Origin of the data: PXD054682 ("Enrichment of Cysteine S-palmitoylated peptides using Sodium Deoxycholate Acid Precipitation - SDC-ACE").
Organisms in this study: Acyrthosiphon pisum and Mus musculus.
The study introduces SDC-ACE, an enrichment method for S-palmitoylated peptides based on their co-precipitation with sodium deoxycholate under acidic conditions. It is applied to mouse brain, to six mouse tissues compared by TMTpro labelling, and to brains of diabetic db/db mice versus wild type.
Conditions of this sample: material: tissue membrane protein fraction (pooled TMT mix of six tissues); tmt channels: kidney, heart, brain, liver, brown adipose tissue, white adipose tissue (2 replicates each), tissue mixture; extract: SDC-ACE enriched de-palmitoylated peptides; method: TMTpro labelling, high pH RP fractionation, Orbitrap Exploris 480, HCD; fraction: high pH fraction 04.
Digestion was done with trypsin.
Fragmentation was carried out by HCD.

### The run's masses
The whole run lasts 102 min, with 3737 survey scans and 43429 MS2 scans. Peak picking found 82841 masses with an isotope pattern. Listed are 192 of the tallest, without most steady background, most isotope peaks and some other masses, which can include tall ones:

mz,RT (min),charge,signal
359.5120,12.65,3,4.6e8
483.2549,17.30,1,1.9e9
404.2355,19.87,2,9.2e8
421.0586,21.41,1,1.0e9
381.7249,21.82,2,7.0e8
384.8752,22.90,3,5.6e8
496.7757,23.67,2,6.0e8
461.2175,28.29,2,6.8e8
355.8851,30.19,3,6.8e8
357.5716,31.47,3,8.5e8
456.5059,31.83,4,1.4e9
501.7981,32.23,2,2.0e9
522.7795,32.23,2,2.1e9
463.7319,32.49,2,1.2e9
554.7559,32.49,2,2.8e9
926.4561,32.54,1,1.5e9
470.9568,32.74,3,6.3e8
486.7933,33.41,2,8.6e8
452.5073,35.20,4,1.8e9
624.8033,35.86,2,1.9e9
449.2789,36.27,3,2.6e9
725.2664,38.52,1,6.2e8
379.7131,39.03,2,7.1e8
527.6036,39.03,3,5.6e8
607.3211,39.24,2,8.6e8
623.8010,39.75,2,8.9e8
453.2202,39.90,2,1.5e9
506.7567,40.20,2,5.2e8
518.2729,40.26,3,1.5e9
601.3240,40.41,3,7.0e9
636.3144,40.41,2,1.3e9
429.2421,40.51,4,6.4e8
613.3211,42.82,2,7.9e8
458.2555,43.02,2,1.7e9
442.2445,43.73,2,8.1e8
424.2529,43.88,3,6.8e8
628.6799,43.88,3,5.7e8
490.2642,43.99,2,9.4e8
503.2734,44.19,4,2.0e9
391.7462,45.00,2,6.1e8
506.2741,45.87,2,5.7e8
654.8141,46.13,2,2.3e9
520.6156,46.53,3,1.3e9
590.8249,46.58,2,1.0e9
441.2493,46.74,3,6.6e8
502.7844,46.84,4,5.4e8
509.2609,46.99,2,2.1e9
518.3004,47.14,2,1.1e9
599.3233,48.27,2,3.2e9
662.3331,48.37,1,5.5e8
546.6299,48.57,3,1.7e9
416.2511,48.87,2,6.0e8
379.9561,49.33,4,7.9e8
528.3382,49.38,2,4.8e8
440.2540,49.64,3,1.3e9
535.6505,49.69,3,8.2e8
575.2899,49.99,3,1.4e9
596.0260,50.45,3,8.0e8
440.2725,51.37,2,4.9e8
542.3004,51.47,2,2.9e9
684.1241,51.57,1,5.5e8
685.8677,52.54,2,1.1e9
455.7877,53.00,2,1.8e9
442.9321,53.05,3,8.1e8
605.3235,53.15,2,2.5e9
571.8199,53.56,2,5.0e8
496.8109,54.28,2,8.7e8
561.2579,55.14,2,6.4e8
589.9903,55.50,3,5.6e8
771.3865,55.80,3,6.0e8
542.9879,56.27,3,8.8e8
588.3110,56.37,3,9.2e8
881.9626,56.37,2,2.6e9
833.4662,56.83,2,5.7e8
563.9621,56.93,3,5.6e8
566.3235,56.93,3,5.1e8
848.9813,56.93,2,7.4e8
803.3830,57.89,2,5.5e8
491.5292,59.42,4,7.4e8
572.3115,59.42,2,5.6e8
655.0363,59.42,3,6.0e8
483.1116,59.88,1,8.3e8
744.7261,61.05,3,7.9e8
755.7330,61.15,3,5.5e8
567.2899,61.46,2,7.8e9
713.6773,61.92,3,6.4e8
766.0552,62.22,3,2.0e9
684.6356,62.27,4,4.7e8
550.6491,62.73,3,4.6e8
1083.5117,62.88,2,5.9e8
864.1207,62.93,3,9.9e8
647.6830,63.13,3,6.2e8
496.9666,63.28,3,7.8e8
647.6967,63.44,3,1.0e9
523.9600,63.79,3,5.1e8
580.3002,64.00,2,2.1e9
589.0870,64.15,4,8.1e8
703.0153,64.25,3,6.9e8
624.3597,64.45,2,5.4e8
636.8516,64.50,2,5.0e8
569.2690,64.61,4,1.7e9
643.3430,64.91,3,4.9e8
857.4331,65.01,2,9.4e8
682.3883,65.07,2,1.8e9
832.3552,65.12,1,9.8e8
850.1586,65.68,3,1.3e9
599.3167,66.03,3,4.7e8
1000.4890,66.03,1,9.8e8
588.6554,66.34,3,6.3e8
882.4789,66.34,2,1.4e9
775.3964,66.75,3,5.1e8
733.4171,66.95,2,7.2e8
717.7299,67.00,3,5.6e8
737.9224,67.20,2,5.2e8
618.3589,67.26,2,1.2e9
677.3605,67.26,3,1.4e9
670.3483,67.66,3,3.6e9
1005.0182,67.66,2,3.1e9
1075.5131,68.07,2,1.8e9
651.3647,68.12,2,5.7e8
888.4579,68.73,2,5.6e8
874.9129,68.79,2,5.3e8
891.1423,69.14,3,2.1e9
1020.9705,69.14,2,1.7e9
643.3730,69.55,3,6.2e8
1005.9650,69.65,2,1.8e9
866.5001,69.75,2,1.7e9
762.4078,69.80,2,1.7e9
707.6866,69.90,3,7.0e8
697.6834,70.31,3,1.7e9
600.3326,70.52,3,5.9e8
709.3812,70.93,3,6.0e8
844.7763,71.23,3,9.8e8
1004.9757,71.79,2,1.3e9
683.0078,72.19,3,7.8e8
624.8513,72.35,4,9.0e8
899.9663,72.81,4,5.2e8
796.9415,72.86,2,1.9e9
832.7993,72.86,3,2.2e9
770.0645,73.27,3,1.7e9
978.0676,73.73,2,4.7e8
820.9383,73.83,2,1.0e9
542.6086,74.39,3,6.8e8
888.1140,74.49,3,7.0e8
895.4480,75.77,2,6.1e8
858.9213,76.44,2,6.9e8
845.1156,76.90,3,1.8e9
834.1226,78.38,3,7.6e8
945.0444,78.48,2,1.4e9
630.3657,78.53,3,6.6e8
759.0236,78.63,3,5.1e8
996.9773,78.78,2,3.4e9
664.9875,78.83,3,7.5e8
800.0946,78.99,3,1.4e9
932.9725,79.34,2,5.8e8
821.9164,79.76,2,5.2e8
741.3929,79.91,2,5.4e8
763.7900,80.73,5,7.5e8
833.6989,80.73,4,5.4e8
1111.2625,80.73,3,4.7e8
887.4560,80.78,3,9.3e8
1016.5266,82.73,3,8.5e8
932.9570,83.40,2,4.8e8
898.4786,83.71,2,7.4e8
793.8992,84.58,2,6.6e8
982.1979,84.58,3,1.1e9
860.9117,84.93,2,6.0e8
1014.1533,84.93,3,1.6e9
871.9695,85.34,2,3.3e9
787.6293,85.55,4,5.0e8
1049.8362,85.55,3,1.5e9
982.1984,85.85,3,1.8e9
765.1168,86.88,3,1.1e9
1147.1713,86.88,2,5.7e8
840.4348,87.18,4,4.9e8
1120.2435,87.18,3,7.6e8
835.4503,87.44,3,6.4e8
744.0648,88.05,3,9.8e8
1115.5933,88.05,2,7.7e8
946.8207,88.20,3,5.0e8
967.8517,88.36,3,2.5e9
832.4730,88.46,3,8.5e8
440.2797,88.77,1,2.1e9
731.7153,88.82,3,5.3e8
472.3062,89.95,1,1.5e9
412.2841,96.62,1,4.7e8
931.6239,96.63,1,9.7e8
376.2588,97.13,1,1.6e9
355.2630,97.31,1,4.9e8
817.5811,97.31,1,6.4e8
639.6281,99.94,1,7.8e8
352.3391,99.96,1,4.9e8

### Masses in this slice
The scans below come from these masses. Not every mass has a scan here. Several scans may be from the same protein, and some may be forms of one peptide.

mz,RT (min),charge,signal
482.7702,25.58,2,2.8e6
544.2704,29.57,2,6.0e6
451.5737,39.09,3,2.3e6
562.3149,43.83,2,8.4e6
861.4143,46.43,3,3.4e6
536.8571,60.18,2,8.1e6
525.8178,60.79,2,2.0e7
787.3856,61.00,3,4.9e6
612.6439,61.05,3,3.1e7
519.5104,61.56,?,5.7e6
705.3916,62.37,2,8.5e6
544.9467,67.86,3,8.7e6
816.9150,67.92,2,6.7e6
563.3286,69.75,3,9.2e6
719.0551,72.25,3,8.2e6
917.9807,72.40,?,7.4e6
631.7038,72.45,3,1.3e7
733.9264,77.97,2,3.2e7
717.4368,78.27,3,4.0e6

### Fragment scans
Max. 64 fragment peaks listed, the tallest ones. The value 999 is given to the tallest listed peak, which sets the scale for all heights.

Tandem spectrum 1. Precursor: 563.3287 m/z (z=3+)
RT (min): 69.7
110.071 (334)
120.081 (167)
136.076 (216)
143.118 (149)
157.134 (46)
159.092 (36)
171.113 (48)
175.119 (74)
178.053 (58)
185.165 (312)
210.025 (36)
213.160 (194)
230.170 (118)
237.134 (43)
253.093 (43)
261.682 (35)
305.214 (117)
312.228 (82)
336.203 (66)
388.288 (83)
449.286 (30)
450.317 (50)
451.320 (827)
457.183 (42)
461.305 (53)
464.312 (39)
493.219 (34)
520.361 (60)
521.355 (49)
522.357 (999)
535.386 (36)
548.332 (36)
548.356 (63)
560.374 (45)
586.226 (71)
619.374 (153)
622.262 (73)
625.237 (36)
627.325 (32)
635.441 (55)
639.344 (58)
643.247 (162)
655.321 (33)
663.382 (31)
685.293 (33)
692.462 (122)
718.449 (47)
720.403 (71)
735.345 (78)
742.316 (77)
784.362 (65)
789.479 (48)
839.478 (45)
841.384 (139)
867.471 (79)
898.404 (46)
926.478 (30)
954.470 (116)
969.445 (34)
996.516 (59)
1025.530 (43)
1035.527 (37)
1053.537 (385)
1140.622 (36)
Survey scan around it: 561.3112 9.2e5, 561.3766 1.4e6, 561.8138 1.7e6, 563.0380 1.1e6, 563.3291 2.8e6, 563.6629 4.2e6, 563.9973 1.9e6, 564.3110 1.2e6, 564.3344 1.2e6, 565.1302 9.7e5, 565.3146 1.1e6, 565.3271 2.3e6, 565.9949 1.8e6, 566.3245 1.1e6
Sequences that fit:
#1 VLVVHDGFEGLAK[+304.2071], probability 0.99
From: ATP-dependent 6-phosphofructokinase, muscle type (Pfkm, P47857)
Annotated peaks:
y2: 522.357
y1: 451.320
b10: 1053.537
imm(H): 110.071
a2: 185.165
b2: 213.160
imm(F): 120.081
int. GL-CO: 143.118
y4: 692.462
intact tag: 305.214
b3: 312.228
b8: 867.471
b7: 720.403
int. VVH: 336.203
b5: 548.356
a5: 520.361
b9: 996.516
y9++: 639.344
y3: 635.441
int. GL: 171.113
a8: 839.478
int. HD: 253.093
int. VH: 237.134
int. HDGF: 457.183
b10-H2O: 1035.527
y8: 1140.622
y2++: 261.682
b6: 663.382
int. LVVH: 449.286

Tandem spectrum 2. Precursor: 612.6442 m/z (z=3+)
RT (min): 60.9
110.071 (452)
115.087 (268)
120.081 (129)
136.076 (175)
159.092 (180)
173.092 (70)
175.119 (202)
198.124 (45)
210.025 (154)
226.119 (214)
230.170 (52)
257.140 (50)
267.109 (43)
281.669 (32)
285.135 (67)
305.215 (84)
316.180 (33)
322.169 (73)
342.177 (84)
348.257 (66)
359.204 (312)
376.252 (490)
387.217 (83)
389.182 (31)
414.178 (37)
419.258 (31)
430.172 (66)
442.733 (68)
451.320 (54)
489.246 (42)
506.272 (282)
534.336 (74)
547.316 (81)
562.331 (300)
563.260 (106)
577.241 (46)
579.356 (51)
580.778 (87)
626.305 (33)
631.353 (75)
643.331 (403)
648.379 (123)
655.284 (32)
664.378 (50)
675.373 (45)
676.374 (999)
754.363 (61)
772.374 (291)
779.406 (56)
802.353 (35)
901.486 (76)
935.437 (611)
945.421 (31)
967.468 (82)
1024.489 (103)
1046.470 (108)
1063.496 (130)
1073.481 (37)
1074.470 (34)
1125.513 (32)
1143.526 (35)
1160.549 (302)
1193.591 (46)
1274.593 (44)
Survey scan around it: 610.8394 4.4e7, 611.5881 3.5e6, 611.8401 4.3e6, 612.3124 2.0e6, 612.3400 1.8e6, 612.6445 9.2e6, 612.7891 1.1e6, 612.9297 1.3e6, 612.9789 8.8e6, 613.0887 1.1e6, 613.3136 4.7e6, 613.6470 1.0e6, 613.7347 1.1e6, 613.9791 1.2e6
Sequences that fit:
#1 [+304.2071]-AWNPQYEHFPSR, probability 0.99
From: Sodium-dependent neutral amino acid transporter B(0)AT3 (Slc6a18, O88576)
Annotated peaks:
b3: 676.374
y7: 935.437
b1: 376.252
imm(H): 110.071
y5: 643.331
y3: 359.204
y9: 1160.549
b2: 562.331
y6: 772.374
y4: 506.272
int. PQ: 226.119
y1: 175.119
imm(W): 159.092
imm(Y): 136.076
y8: 1063.496
imm(F): 120.081
a3: 648.379
y8-NH3: 1046.470
y9++: 580.778
intact tag: 305.215
y3-NH3: 342.177
b5: 901.486
a2: 534.336
y5++: 322.169
int. HF: 285.135
a1: 348.257
int. YEH: 430.172
y6-H2O: 754.363
int. HF-CO: 257.140
b7: 1193.591
int. YEHF: 577.241
int. PQ-CO: 198.124
y10: 1274.593
int. EH: 267.109
y4-NH3: 489.246
int. EHF: 414.178
int. PQYEHF: 802.353
y9-NH3: 1143.526
y5-NH3: 626.305
int. PQYEH: 655.284
int. PQY: 389.182

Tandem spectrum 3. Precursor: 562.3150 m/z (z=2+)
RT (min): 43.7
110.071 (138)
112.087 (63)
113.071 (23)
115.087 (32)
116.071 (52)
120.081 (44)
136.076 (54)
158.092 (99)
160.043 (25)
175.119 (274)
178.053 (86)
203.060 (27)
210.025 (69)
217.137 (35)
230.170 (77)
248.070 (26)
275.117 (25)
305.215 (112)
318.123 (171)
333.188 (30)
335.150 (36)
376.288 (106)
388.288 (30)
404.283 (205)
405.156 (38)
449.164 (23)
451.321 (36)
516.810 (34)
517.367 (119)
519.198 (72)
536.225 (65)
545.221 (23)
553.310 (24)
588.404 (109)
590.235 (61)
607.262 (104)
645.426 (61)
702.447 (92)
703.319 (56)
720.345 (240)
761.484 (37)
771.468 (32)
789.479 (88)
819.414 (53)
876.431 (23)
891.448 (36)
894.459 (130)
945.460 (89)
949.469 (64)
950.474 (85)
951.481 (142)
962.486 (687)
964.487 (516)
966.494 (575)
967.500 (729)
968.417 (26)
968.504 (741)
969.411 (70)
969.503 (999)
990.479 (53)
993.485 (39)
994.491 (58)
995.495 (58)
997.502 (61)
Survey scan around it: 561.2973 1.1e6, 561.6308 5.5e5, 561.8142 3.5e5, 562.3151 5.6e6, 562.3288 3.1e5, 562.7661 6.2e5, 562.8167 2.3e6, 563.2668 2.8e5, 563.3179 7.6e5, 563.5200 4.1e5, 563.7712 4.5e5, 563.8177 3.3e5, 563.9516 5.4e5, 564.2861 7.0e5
Sequences that fit:
#1 [+304.2071]-VLAGGSC[+57.0215]R, probability 0.99
From: Keratin, type I cytoskeletal 14 (KRT14, P02533, Homo sapiens) (or a close relative), a common contaminant
Annotated peaks:
y1: 175.119
y7: 720.345
b1: 404.283
y2-NH3: 318.123
b2: 517.367
intact tag: 305.215
b3: 588.404
a1: 376.288
y6: 607.262
y1-NH3: 158.092
b5: 702.447
b6: 789.479
y5-NH3: 519.198
y5: 536.225
imm(R-NH3): 112.087
b4: 645.426
y6-NH3: 590.235
y7-NH3: 703.319
y3-NH3: 405.156
a6: 761.484
y2: 335.150
b6-H2O: 771.468
p-H2O++: 553.310

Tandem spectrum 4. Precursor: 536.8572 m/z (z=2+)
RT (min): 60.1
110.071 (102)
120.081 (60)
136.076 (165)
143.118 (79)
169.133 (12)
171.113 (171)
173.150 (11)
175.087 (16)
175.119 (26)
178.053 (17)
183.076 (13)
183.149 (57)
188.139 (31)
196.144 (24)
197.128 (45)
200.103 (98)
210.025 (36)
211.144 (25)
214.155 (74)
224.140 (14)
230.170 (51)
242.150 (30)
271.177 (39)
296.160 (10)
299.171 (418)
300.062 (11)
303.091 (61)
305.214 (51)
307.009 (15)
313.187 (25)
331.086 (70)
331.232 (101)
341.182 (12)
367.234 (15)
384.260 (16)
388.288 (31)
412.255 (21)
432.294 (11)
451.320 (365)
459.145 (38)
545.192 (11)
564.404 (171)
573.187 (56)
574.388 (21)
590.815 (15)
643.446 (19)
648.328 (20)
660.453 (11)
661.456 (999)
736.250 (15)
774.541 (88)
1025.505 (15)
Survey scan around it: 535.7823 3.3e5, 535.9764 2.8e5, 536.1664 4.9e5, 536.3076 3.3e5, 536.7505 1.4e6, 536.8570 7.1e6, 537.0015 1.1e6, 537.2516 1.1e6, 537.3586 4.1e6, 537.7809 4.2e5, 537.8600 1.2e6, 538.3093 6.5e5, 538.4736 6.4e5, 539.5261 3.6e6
Sequences that fit:
#1 VAQLPLK[+304.2071], probability 0.98
From: Sodium-dependent neutral amino acid transporter B(0)AT3 (Slc6a18, O88576)
Annotated peaks:
y3: 661.456
b3: 299.171
y1: 451.320
b2: 171.113
y2: 564.404
int. AQ: 200.103
y4: 774.541
a2: 143.118
int. QL-CO: 214.155
int. LP-CO: 183.149
intact tag: 305.214
a3: 271.177
int. QL: 242.150
int. LP: 211.144
int. AQL: 313.187
b4: 412.255
y3-H2O: 643.446
a4: 384.260

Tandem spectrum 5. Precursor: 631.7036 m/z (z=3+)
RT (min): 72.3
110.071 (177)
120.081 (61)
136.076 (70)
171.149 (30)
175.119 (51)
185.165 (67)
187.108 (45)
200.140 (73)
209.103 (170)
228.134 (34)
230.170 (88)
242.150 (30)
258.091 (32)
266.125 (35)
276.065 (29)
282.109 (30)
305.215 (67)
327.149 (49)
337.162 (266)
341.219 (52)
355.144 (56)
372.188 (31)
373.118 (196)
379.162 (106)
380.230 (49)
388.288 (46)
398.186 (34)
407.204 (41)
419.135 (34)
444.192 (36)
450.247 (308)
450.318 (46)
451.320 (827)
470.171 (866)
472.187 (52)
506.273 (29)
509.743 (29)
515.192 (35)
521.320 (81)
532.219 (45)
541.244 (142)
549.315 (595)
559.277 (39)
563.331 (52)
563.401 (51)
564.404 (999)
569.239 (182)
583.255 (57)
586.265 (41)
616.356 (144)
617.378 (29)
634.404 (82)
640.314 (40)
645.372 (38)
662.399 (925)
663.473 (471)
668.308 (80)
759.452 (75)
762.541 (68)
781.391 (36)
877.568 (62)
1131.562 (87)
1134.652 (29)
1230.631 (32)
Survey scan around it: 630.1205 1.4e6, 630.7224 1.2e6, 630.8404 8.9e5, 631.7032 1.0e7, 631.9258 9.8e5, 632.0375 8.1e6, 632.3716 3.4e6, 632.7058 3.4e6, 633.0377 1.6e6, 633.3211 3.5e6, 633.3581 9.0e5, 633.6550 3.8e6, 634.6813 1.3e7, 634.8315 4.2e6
Sequences that fit:
#1 AHQLVLPPC[+57.0215]DVVIK[+304.2071], probability 0.99
From: Constitutive coactivator of PPAR-gamma-like protein 1 (FAM120A, Q6A0A9) (or a close relative)
Annotated peaks:
y2: 564.404
b6: 662.399
int. PPC[+57.0215]D: 470.171
y1: 451.320
b5: 549.315
y3: 663.473
b4: 450.247
b3: 337.162
int. PC[+57.0215]D: 373.118
int. PPC[+57.0215]DV: 569.239
imm(H): 110.071
b2: 209.103
y8++: 616.356
b10: 1131.562
a6: 634.404
a5: 521.320
int. PPC[+57.0215]DVV: 668.308
b7: 759.452
y4: 762.541
intact tag: 305.215
y5: 877.568
int. PPC[+57.0215]: 355.144
int. PC[+57.0215]DV: 472.187
int. QLV: 341.219
b7++: 380.230
b6-NH3: 645.372
int. HQ: 266.125
int. PC[+57.0215]: 258.091
b11: 1230.631
int. QL: 242.150
int. C[+57.0215]D: 276.065
y7: 1134.652

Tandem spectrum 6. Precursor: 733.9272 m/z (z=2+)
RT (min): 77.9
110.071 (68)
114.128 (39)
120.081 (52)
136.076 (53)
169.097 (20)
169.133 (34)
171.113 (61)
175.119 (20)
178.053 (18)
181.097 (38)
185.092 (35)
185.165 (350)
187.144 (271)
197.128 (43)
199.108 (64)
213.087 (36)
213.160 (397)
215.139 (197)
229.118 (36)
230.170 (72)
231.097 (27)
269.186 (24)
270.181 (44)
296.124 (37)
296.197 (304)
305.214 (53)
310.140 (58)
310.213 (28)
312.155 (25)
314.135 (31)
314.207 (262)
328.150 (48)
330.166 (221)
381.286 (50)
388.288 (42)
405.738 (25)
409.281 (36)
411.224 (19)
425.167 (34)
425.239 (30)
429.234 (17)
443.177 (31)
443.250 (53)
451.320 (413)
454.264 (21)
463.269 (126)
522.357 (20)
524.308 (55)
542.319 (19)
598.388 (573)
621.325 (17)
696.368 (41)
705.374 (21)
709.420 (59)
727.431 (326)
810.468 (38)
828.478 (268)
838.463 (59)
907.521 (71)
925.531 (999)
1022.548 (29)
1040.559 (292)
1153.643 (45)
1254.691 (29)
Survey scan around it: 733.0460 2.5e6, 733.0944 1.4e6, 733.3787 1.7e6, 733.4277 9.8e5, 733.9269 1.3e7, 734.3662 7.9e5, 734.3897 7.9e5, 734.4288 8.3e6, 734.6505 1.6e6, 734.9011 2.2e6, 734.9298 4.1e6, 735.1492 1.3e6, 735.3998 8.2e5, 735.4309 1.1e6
Sequences that fit:
#1 VLTIDPTEFK[+304.2071], probability 0.99
From: Coatomer subunit alpha (Copa, Q8CIE6)
Annotated peaks:
y5: 925.531
y2: 598.388
y1: 451.320
b2: 213.160
a2: 185.165
y3: 727.431
b3-H2O: 296.197
y6: 1040.559
int. LT-CO: 187.144
y4: 828.478
b3: 314.207
int. TID: 330.166
int. LT: 215.139
y5++: 463.269
y5-H2O: 907.521
int. PT: 199.108
int. PT-CO: 171.113
y3-H2O: 709.420
int. PTE-H2O: 310.140
b5-H2O: 524.308
intact tag: 305.214
int. LTID: 443.250
imm(F): 120.081
int. PTE: 328.150
y7: 1153.643
int. LT-H2O: 197.128
y4-H2O: 810.468
int. PT-H2O: 181.097
int. DPT-H2O: 296.124
int. ID: 229.118
int. DP: 213.087
b4-H2O: 409.281
int. DP-CO: 185.092
int. DPT: 314.135
int. DPTE: 443.177
y8: 1254.691
y6-H2O: 1022.548
int. TE: 231.097
int. TID-H2O: 312.155
y5-H2O++: 454.264
b5: 542.319

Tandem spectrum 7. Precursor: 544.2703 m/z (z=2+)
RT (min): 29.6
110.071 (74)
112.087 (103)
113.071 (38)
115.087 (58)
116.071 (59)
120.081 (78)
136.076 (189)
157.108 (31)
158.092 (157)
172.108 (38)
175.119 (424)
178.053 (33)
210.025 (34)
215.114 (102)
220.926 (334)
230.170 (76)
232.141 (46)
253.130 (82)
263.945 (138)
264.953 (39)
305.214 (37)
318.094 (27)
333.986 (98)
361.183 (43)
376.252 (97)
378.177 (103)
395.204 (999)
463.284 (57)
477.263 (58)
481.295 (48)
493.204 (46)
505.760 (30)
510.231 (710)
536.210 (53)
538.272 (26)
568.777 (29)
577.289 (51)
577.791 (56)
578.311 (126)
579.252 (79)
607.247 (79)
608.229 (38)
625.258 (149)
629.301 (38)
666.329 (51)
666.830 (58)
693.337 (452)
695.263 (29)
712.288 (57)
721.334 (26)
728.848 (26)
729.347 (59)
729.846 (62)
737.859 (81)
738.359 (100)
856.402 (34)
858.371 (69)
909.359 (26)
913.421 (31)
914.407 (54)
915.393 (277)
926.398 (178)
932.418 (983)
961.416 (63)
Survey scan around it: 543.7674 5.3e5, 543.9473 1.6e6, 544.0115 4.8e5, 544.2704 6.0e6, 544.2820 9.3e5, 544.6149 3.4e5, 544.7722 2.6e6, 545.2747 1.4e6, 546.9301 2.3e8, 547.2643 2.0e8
Sequences that fit:
#1 [+304.2071]-ASN[+0.9840]DYGR, probability 0.99
From: Sodium-dependent neutral amino acid transporter B(0)AT3 (Slc6a18, O88576)
Annotated peaks:
y3: 395.204
y4: 510.231
b4: 693.337
y1: 175.119
imm(Y): 136.076
y1-NH3: 158.092
y5: 625.258
b3: 578.311
imm(R-NH3): 112.087
y3-NH3: 378.177
y2-NH3: 215.114
b1: 376.252
y5-H2O: 607.247
b2: 463.284
y6: 712.288
y4-NH3: 493.204
y2: 232.141
y5-NH3: 608.229
intact tag: 305.214
b5: 856.402
b6: 913.421
y1-H2O: 157.108
y6-NH3: 695.263
int. SN[+0.9840]D: 318.094

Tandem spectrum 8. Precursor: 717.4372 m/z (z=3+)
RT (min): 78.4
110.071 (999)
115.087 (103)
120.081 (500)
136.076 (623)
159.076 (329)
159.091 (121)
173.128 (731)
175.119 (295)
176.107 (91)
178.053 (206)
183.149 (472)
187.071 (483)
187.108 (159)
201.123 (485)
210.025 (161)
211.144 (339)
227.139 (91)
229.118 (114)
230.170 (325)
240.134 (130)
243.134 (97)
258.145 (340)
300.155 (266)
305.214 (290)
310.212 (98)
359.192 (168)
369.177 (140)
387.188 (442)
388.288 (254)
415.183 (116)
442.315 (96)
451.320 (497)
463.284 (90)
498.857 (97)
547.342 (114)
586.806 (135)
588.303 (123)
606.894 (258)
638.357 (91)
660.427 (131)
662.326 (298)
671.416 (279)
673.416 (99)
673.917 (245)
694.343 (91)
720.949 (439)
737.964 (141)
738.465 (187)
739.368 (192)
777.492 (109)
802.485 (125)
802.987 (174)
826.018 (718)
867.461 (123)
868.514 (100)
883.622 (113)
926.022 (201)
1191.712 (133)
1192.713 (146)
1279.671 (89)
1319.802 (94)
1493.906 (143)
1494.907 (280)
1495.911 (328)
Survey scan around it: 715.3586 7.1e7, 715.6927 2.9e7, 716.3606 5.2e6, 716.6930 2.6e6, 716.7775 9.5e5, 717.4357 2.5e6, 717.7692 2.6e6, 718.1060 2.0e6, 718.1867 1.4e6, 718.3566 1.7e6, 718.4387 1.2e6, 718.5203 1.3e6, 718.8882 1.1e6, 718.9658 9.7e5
Sequences that fit:
#1 SLGEIPIVESEIK[+304.2071]K[+304.2071], probability 0.99
From: Coatomer subunit beta (Copb1, Q9JIF7)
Annotated peaks:
a2: 173.128
y9++: 826.018
y1: 451.320
b2: 201.123
b4: 387.188
y7++: 720.949
b3: 258.145
intact tag: 305.214
y6++: 671.416
int. LGE: 300.155
y5++: 606.894
a4: 359.192
b4-H2O: 369.177
b3-H2O: 240.134
y2: 883.622
y8++: 777.492
int. PIV: 310.212
y3++: 498.857
y2++: 442.315

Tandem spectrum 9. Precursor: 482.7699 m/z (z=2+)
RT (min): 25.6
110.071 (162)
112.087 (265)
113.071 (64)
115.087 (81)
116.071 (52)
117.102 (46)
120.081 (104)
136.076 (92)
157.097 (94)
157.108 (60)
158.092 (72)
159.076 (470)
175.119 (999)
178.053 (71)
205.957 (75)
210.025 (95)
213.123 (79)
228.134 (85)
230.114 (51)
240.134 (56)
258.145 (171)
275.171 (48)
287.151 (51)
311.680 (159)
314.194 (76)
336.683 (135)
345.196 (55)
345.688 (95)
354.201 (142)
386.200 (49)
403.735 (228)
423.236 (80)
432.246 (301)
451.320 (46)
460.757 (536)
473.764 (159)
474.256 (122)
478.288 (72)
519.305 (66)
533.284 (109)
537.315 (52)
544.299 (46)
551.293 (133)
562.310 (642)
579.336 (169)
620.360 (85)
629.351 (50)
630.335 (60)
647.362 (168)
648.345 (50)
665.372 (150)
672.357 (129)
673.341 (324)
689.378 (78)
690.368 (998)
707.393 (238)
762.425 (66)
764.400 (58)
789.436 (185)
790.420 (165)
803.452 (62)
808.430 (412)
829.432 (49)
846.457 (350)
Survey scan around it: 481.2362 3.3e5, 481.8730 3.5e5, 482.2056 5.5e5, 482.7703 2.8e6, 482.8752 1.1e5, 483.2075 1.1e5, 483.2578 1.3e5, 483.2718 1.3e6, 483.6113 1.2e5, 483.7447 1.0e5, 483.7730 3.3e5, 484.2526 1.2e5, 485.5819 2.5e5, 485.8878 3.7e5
Sequences that fit:
#1 TGVQTFRR, probability 0.99
From: Coatomer subunit alpha (Copa, Q8CIE6)
Annotated peaks:
y1: 175.119
y5-NH3: 690.368
y4-NH3: 562.310
b2: 159.076
y7-NH3: 846.457
y7++: 432.246
imm(R-NH3): 112.087
y5: 707.393
y6++: 403.735
y6-NH3: 789.436
b3: 258.145
y4: 579.336
b7: 790.420
p-H2O++: 473.764
y5++: 354.201
p-NH3++: 474.256
int. QTFR: 533.284
imm(F): 120.081
y5-NH3++: 345.688
int. GV: 157.097
int. VQ: 228.134
y7-H2O++: 423.236
y5-H2O: 689.378
y2-NH3: 314.194
y1-NH3: 158.092
y3: 478.288
a7: 762.425
y1-H2O: 157.108
b3-H2O: 240.134
y5-H2O++: 345.196
int. QT: 230.114
b4: 386.200

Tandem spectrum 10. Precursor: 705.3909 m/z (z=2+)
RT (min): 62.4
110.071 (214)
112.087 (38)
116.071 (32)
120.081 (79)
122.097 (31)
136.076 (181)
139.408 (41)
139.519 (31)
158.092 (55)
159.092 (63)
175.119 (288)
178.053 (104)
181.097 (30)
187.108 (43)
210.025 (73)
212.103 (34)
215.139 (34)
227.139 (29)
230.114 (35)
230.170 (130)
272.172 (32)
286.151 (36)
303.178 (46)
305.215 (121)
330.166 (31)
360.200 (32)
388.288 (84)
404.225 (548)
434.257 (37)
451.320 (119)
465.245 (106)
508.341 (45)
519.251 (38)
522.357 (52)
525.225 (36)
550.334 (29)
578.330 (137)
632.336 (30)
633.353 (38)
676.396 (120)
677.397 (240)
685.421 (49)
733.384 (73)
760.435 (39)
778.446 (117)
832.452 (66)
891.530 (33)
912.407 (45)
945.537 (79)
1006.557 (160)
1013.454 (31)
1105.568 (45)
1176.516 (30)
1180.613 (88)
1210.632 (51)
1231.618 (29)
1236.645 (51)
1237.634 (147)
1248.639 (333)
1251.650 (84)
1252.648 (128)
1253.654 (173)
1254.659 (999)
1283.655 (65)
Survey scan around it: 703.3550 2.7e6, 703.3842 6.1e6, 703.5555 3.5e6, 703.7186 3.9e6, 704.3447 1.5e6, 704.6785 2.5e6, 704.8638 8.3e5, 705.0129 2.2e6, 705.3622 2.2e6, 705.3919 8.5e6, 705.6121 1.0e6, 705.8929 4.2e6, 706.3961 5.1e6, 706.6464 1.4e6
Sequences that fit:
#1 [+304.2071]-C[+57.0215]LVTLDTQR, probability 0.99
From: Lactadherin (Mfge8, P21956)
Annotated peaks:
y3: 404.225
y1: 175.119
b3: 677.397
b6: 1006.557
b2: 578.330
intact tag: 305.215
b4: 778.446
b1: 465.245
y8: 945.537
y6: 733.384
y7: 832.452
y1-NH3: 158.092
y2: 303.178
b4-H2O: 760.435
imm(R-NH3): 112.087
y4: 519.251
y2-NH3: 286.151
b5: 891.530
int. TLD: 330.166
y5: 632.336
a2: 550.334

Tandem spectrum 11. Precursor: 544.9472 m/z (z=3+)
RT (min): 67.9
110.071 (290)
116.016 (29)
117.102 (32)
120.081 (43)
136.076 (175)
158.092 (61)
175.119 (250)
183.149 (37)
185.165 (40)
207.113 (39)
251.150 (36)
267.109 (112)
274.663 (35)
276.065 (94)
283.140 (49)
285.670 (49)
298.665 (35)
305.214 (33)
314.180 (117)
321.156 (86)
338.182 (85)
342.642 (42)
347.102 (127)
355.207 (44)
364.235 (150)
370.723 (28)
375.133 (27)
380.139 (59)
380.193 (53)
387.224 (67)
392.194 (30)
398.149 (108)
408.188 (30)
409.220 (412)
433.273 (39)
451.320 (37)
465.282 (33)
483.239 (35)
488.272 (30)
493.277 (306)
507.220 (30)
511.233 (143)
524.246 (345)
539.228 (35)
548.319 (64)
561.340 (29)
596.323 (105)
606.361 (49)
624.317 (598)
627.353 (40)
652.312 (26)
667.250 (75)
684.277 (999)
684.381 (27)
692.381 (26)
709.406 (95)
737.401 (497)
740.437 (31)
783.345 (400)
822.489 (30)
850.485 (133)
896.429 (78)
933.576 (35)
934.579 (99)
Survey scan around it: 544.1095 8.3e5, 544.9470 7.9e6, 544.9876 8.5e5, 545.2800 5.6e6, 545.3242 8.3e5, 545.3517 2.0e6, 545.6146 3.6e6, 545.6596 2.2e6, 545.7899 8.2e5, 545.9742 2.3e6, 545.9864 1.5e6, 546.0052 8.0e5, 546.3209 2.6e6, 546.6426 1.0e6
Sequences that fit:
#1 LLHEMILVC[+57.0215]DAYR, probability 0.99
From: Coatomer subunit beta (Copb1, Q9JIF7)
Annotated peaks:
y5: 684.277
b5: 624.317
b6: 737.401
y3: 409.220
y6: 783.345
y4: 524.246
b4: 493.277
imm(H): 110.071
y1: 175.119
imm(Y): 136.076
b3: 364.235
int. LHEM: 511.233
b7: 850.485
int. C[+57.0215]DA: 347.102
int. HE: 267.109
int. HEM: 398.149
a5: 596.323
a6: 709.406
int. C[+57.0215]D: 276.065
y2-NH3: 321.156
y2: 338.182
y7: 896.429
y5-NH3: 667.250
y1-NH3: 158.092
int. HEM-H2O: 380.139
int. LHE: 380.193
y5++: 342.642
int. LH: 251.150
a4: 465.282
y4-NH3: 507.220
a7: 822.489
y3-NH3: 392.194
int. VC[+57.0215]D: 375.133

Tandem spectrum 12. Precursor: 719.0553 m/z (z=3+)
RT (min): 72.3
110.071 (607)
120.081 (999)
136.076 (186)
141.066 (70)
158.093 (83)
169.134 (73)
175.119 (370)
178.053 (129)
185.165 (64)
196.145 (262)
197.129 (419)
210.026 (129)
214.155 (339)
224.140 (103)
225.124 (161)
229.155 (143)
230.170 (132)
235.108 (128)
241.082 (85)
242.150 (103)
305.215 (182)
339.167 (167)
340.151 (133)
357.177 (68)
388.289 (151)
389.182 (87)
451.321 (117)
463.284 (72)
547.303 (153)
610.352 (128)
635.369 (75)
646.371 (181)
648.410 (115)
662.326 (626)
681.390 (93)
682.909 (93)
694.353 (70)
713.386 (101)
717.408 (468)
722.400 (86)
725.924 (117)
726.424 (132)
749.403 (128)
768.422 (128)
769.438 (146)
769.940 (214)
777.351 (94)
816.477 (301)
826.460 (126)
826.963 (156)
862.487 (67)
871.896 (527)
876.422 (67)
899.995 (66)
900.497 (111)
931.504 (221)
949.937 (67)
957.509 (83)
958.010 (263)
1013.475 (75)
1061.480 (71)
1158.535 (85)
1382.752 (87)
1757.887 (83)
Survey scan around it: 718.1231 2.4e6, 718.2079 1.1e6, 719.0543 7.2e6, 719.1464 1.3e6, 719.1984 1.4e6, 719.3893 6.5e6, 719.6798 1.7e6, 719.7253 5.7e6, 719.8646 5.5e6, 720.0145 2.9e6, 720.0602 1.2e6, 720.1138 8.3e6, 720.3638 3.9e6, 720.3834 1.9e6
Sequences that fit:
#1 QLDFNSSK[+304.2071]DVAVMQLR, probability 0.99
From: Coatomer subunit alpha (Copa, Q8CIE6)
Annotated peaks:
imm(F): 120.081
y6: 717.408
y1: 175.119
a2: 214.155
y7: 816.477
y8: 931.504
y11++ isotope: 769.940
intact tag: 305.215
y5: 646.371
b3-H2O: 339.167
b2-NH3: 225.124
y12++ isotope: 826.963
y4: 547.303
y11++: 769.438
b3-NH3: 340.151
y10++ isotope: 726.424
y12++: 826.460
y10++: 725.924
y13++ isotope: 900.497
b2: 242.150
b2-H2O: 224.140
p-NH3+++: 713.386
int. SSK[+304.2071]D: 722.400
y1-NH3: 158.093
y14++: 957.509
int. SK[+304.2071]D: 635.369
b3: 357.177
y13++: 899.995

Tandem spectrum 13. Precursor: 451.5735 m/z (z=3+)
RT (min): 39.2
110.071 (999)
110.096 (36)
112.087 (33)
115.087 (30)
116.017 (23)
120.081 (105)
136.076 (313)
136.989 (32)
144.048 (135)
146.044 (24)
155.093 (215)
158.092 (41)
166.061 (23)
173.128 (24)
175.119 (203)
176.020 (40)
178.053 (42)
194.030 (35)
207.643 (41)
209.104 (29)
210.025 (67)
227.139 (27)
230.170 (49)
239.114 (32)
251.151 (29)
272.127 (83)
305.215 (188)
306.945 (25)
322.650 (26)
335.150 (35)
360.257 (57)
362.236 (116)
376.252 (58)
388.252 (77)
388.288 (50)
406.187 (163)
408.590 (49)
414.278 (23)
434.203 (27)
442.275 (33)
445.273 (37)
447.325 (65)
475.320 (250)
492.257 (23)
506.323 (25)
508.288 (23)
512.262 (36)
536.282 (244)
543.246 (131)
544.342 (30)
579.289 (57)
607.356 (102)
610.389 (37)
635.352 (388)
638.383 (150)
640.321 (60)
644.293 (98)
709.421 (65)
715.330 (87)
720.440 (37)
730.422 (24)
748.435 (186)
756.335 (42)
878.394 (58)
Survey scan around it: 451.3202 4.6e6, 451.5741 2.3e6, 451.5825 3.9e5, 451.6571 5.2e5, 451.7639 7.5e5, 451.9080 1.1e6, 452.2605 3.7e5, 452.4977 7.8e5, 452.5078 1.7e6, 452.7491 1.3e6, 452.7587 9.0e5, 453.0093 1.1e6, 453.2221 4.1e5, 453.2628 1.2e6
Sequences that fit:
#1 [+304.2071]-GLYATHAC[+57.0215]R, probability 0.99
From: Tyrosine 3-monooxygenase (Th, P24529)
Annotated peaks:
imm(H): 110.071
imm(Y): 136.076
b2: 475.320
y1: 175.119
intact tag: 305.215
y3: 406.187
b3: 638.383
y4: 543.246
b1: 362.236
y5: 644.293
y6: 715.330
y4++: 272.127
b4: 709.421
a2: 447.325
y7: 878.394
y1-NH3: 158.092
a3: 610.389
y2: 335.150
imm(R-NH3): 112.087
y6+++: 239.114
int. HA: 209.104
y5++: 322.650

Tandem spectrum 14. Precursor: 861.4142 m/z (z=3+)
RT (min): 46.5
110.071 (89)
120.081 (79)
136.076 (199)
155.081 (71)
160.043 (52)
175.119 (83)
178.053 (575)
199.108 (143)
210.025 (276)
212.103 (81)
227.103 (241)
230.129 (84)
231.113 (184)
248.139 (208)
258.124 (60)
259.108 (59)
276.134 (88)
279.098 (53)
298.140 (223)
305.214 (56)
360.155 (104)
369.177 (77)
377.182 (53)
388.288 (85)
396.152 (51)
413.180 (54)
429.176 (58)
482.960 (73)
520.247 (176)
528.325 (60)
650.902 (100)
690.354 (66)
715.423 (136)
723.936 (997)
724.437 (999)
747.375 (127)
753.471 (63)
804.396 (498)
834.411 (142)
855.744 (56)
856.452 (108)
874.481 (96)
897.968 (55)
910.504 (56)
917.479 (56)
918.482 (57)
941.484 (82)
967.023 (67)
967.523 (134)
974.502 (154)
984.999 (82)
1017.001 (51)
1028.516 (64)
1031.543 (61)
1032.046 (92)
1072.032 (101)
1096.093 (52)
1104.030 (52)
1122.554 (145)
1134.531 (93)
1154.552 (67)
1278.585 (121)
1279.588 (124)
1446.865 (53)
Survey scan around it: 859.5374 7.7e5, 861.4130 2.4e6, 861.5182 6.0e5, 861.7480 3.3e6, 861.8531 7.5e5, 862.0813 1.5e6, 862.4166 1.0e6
Sequences that fit:
#1 QFTSSSSM[+15.9949]K[+304.2071]GSC[+57.0215]GIGGGIGGGSSR, probability 0.90
From: Keratin, type I cytoskeletal 14 (KRT14, P02533, Homo sapiens) (or a close relative), a common contaminant
Annotated peaks:
y10: 804.396
a2: 248.139
y6: 520.247
y12: 974.502
y9: 747.375
y15 isotope: 1279.588
y15: 1278.585
b3-NH3: 360.155
y13: 1134.531
b2: 276.134
y1: 175.119
imm(F): 120.081
y8: 690.354
b2-H2O: 258.124
b2-NH3: 259.108
y11 isotope: 918.482
intact tag: 305.214
p-NH3+++: 855.744
y11: 917.479
b3: 377.182

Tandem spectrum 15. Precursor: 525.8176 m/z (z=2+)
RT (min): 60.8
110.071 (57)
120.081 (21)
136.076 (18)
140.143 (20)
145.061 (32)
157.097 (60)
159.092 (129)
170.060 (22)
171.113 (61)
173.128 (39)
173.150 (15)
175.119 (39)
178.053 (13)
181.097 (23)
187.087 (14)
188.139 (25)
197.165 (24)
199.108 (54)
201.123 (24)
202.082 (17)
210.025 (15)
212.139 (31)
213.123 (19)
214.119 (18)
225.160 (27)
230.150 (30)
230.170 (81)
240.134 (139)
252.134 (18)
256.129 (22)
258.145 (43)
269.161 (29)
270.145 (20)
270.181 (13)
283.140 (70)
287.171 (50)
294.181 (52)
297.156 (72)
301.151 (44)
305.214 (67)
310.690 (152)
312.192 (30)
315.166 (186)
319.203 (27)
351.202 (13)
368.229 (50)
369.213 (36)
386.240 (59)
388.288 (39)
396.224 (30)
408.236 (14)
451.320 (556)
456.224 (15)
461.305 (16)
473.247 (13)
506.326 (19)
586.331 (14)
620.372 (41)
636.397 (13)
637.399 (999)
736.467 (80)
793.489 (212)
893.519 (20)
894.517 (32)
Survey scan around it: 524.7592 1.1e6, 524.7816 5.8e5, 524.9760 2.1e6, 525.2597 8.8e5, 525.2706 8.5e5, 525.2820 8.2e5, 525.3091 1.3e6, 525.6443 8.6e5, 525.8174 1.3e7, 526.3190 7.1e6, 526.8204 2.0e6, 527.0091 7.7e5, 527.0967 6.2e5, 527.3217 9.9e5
Sequences that fit:
#1 GSIGVWK[+304.2071], probability 0.95
From: Sodium-dependent neutral amino acid transporter B(0)AT3 (Slc6a18, O88576)
Annotated peaks:
y2: 637.399
y1: 451.320
y4: 793.489
b4: 315.166
b3-H2O: 240.134
imm(W): 159.092
y3: 736.467
b4-H2O: 297.156
intact tag: 305.214
int. IG: 171.113
int. GV: 157.097
a4: 287.171
b3: 258.145
y2-NH3: 620.372
int. SI-CO: 173.128
b2: 145.061
a3: 230.150
b5-H2O: 396.224
int. SI: 201.123
int. IGV: 270.181

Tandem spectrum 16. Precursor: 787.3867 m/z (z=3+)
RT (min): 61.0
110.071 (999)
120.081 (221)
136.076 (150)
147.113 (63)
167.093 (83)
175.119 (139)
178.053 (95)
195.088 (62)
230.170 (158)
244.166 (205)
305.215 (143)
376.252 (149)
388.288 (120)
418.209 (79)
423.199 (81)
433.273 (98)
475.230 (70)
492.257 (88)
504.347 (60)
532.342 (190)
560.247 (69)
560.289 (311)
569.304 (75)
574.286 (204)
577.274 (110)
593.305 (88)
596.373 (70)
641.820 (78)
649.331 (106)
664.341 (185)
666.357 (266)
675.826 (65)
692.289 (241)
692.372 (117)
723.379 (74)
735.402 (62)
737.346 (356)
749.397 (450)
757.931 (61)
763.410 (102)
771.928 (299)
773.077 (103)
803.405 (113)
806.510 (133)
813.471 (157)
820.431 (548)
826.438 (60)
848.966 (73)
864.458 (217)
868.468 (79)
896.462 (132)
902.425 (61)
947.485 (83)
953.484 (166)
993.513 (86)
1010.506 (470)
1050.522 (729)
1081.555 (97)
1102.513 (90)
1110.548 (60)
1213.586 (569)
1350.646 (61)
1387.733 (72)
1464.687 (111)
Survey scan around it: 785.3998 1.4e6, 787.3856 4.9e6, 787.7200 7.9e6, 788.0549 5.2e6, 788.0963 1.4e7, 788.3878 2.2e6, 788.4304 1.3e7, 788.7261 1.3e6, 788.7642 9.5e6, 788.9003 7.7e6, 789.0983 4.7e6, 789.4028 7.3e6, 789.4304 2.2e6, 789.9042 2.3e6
Sequences that fit:
#1 [+304.2071]-AGVC[+57.0215]GFGGHYGETVATGPYR, probability 0.99
From: Constitutive coactivator of PPAR-gamma-like protein 1 (FAM120A, Q6A0A9)
Annotated peaks:
imm(H): 110.071
y10: 1050.522
y11: 1213.586
b8: 1010.506
b5: 749.397
imm(F): 120.081
y8: 864.458
b9++: 574.286
b3: 532.342
y6: 664.341
b7: 953.484
imm(Y): 136.076
b1: 376.252
intact tag: 305.215
y1: 175.119
b6: 896.462
b4: 692.372
y14: 1464.687
y7: 763.410
b2: 433.273
y5: 593.305
y4: 492.257
int. GH-CO: 167.093
y3-NH3: 418.209
a6: 868.468
y4-NH3: 475.230
y12++: 675.826
int. GH: 195.088
y12: 1350.646
a3: 504.347

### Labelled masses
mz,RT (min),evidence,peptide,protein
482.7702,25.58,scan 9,TGVQTFRR,Copa
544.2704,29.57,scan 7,[+304.2071]-ASN[+0.9840]DYGR,Slc6a18
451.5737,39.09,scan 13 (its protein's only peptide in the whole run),[+304.2071]-GLYATHAC[+57.0215]R,Th (rests on one peptide)
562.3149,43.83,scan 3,[+304.2071]-VLAGGSC[+57.0215]R,"KRT14 of Homo sapiens (or a close relative), a contaminant"
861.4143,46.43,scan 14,QFTSSSSM[+15.9949]K[+304.2071]GSC[+57.0215]GIGGGIGGGSSR,"KRT14 of Homo sapiens (or a close relative), a contaminant"
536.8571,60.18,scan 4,VAQLPLK[+304.2071],Slc6a18
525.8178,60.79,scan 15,GSIGVWK[+304.2071],Slc6a18
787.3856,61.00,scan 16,[+304.2071]-AGVC[+57.0215]GFGGHYGETVATGPYR,FAM120A
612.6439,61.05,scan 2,[+304.2071]-AWNPQYEHFPSR,Slc6a18
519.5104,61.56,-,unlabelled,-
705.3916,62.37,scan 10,[+304.2071]-C[+57.0215]LVTLDTQR,Mfge8
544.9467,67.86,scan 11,LLHEMILVC[+57.0215]DAYR,Copb1
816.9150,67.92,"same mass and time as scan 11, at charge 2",LLHEMILVC[+57.0215]DAYR,Copb1
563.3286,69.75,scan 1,VLVVHDGFEGLAK[+304.2071],Pfkm
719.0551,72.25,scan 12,QLDFNSSK[+304.2071]DVAVMQLR,Copa
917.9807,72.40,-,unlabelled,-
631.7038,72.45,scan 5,AHQLVLPPC[+57.0215]DVVIK[+304.2071],FAM120A (or a close relative)
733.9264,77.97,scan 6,VLTIDPTEFK[+304.2071],Copa
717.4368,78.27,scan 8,SLGEIPIVESEIK[+304.2071]K[+304.2071],Copb1

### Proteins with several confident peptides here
- Scans 2, 4, 7 and 15: 4 peptides of Sodium-dependent neutral amino acid transporter B(0)AT3 (Slc6a18, O88576). These scans cover residues 84-90, 314-320, 360-366 and 547-558 of its 615 residues.
- Scans 3 and 14: 2 peptides of Keratin, type I cytoskeletal 14 (KRT14, P02533, Homo sapiens), a common contaminant. These scans cover residues 7-30 and 34-41 of its 472 residues.
- Scans 5 and 16: 2 peptides of Constitutive coactivator of PPAR-gamma-like protein 1 (FAM120A, Q6A0A9). These scans cover residues 271-284 and 887-906 of its 1112 residues. 1 of the peptides could also come from a close relative.
- Scans 6, 9 and 12: 3 peptides of Coatomer subunit alpha (Copa, Q8CIE6). These scans cover residues 282-289, 343-358 and 589-598 of its 1224 residues.
- Scans 8 and 11: 2 peptides of Coatomer subunit beta (Copb1, Q9JIF7). These scans cover residues 94-106 and 482-495 of its 953 residues.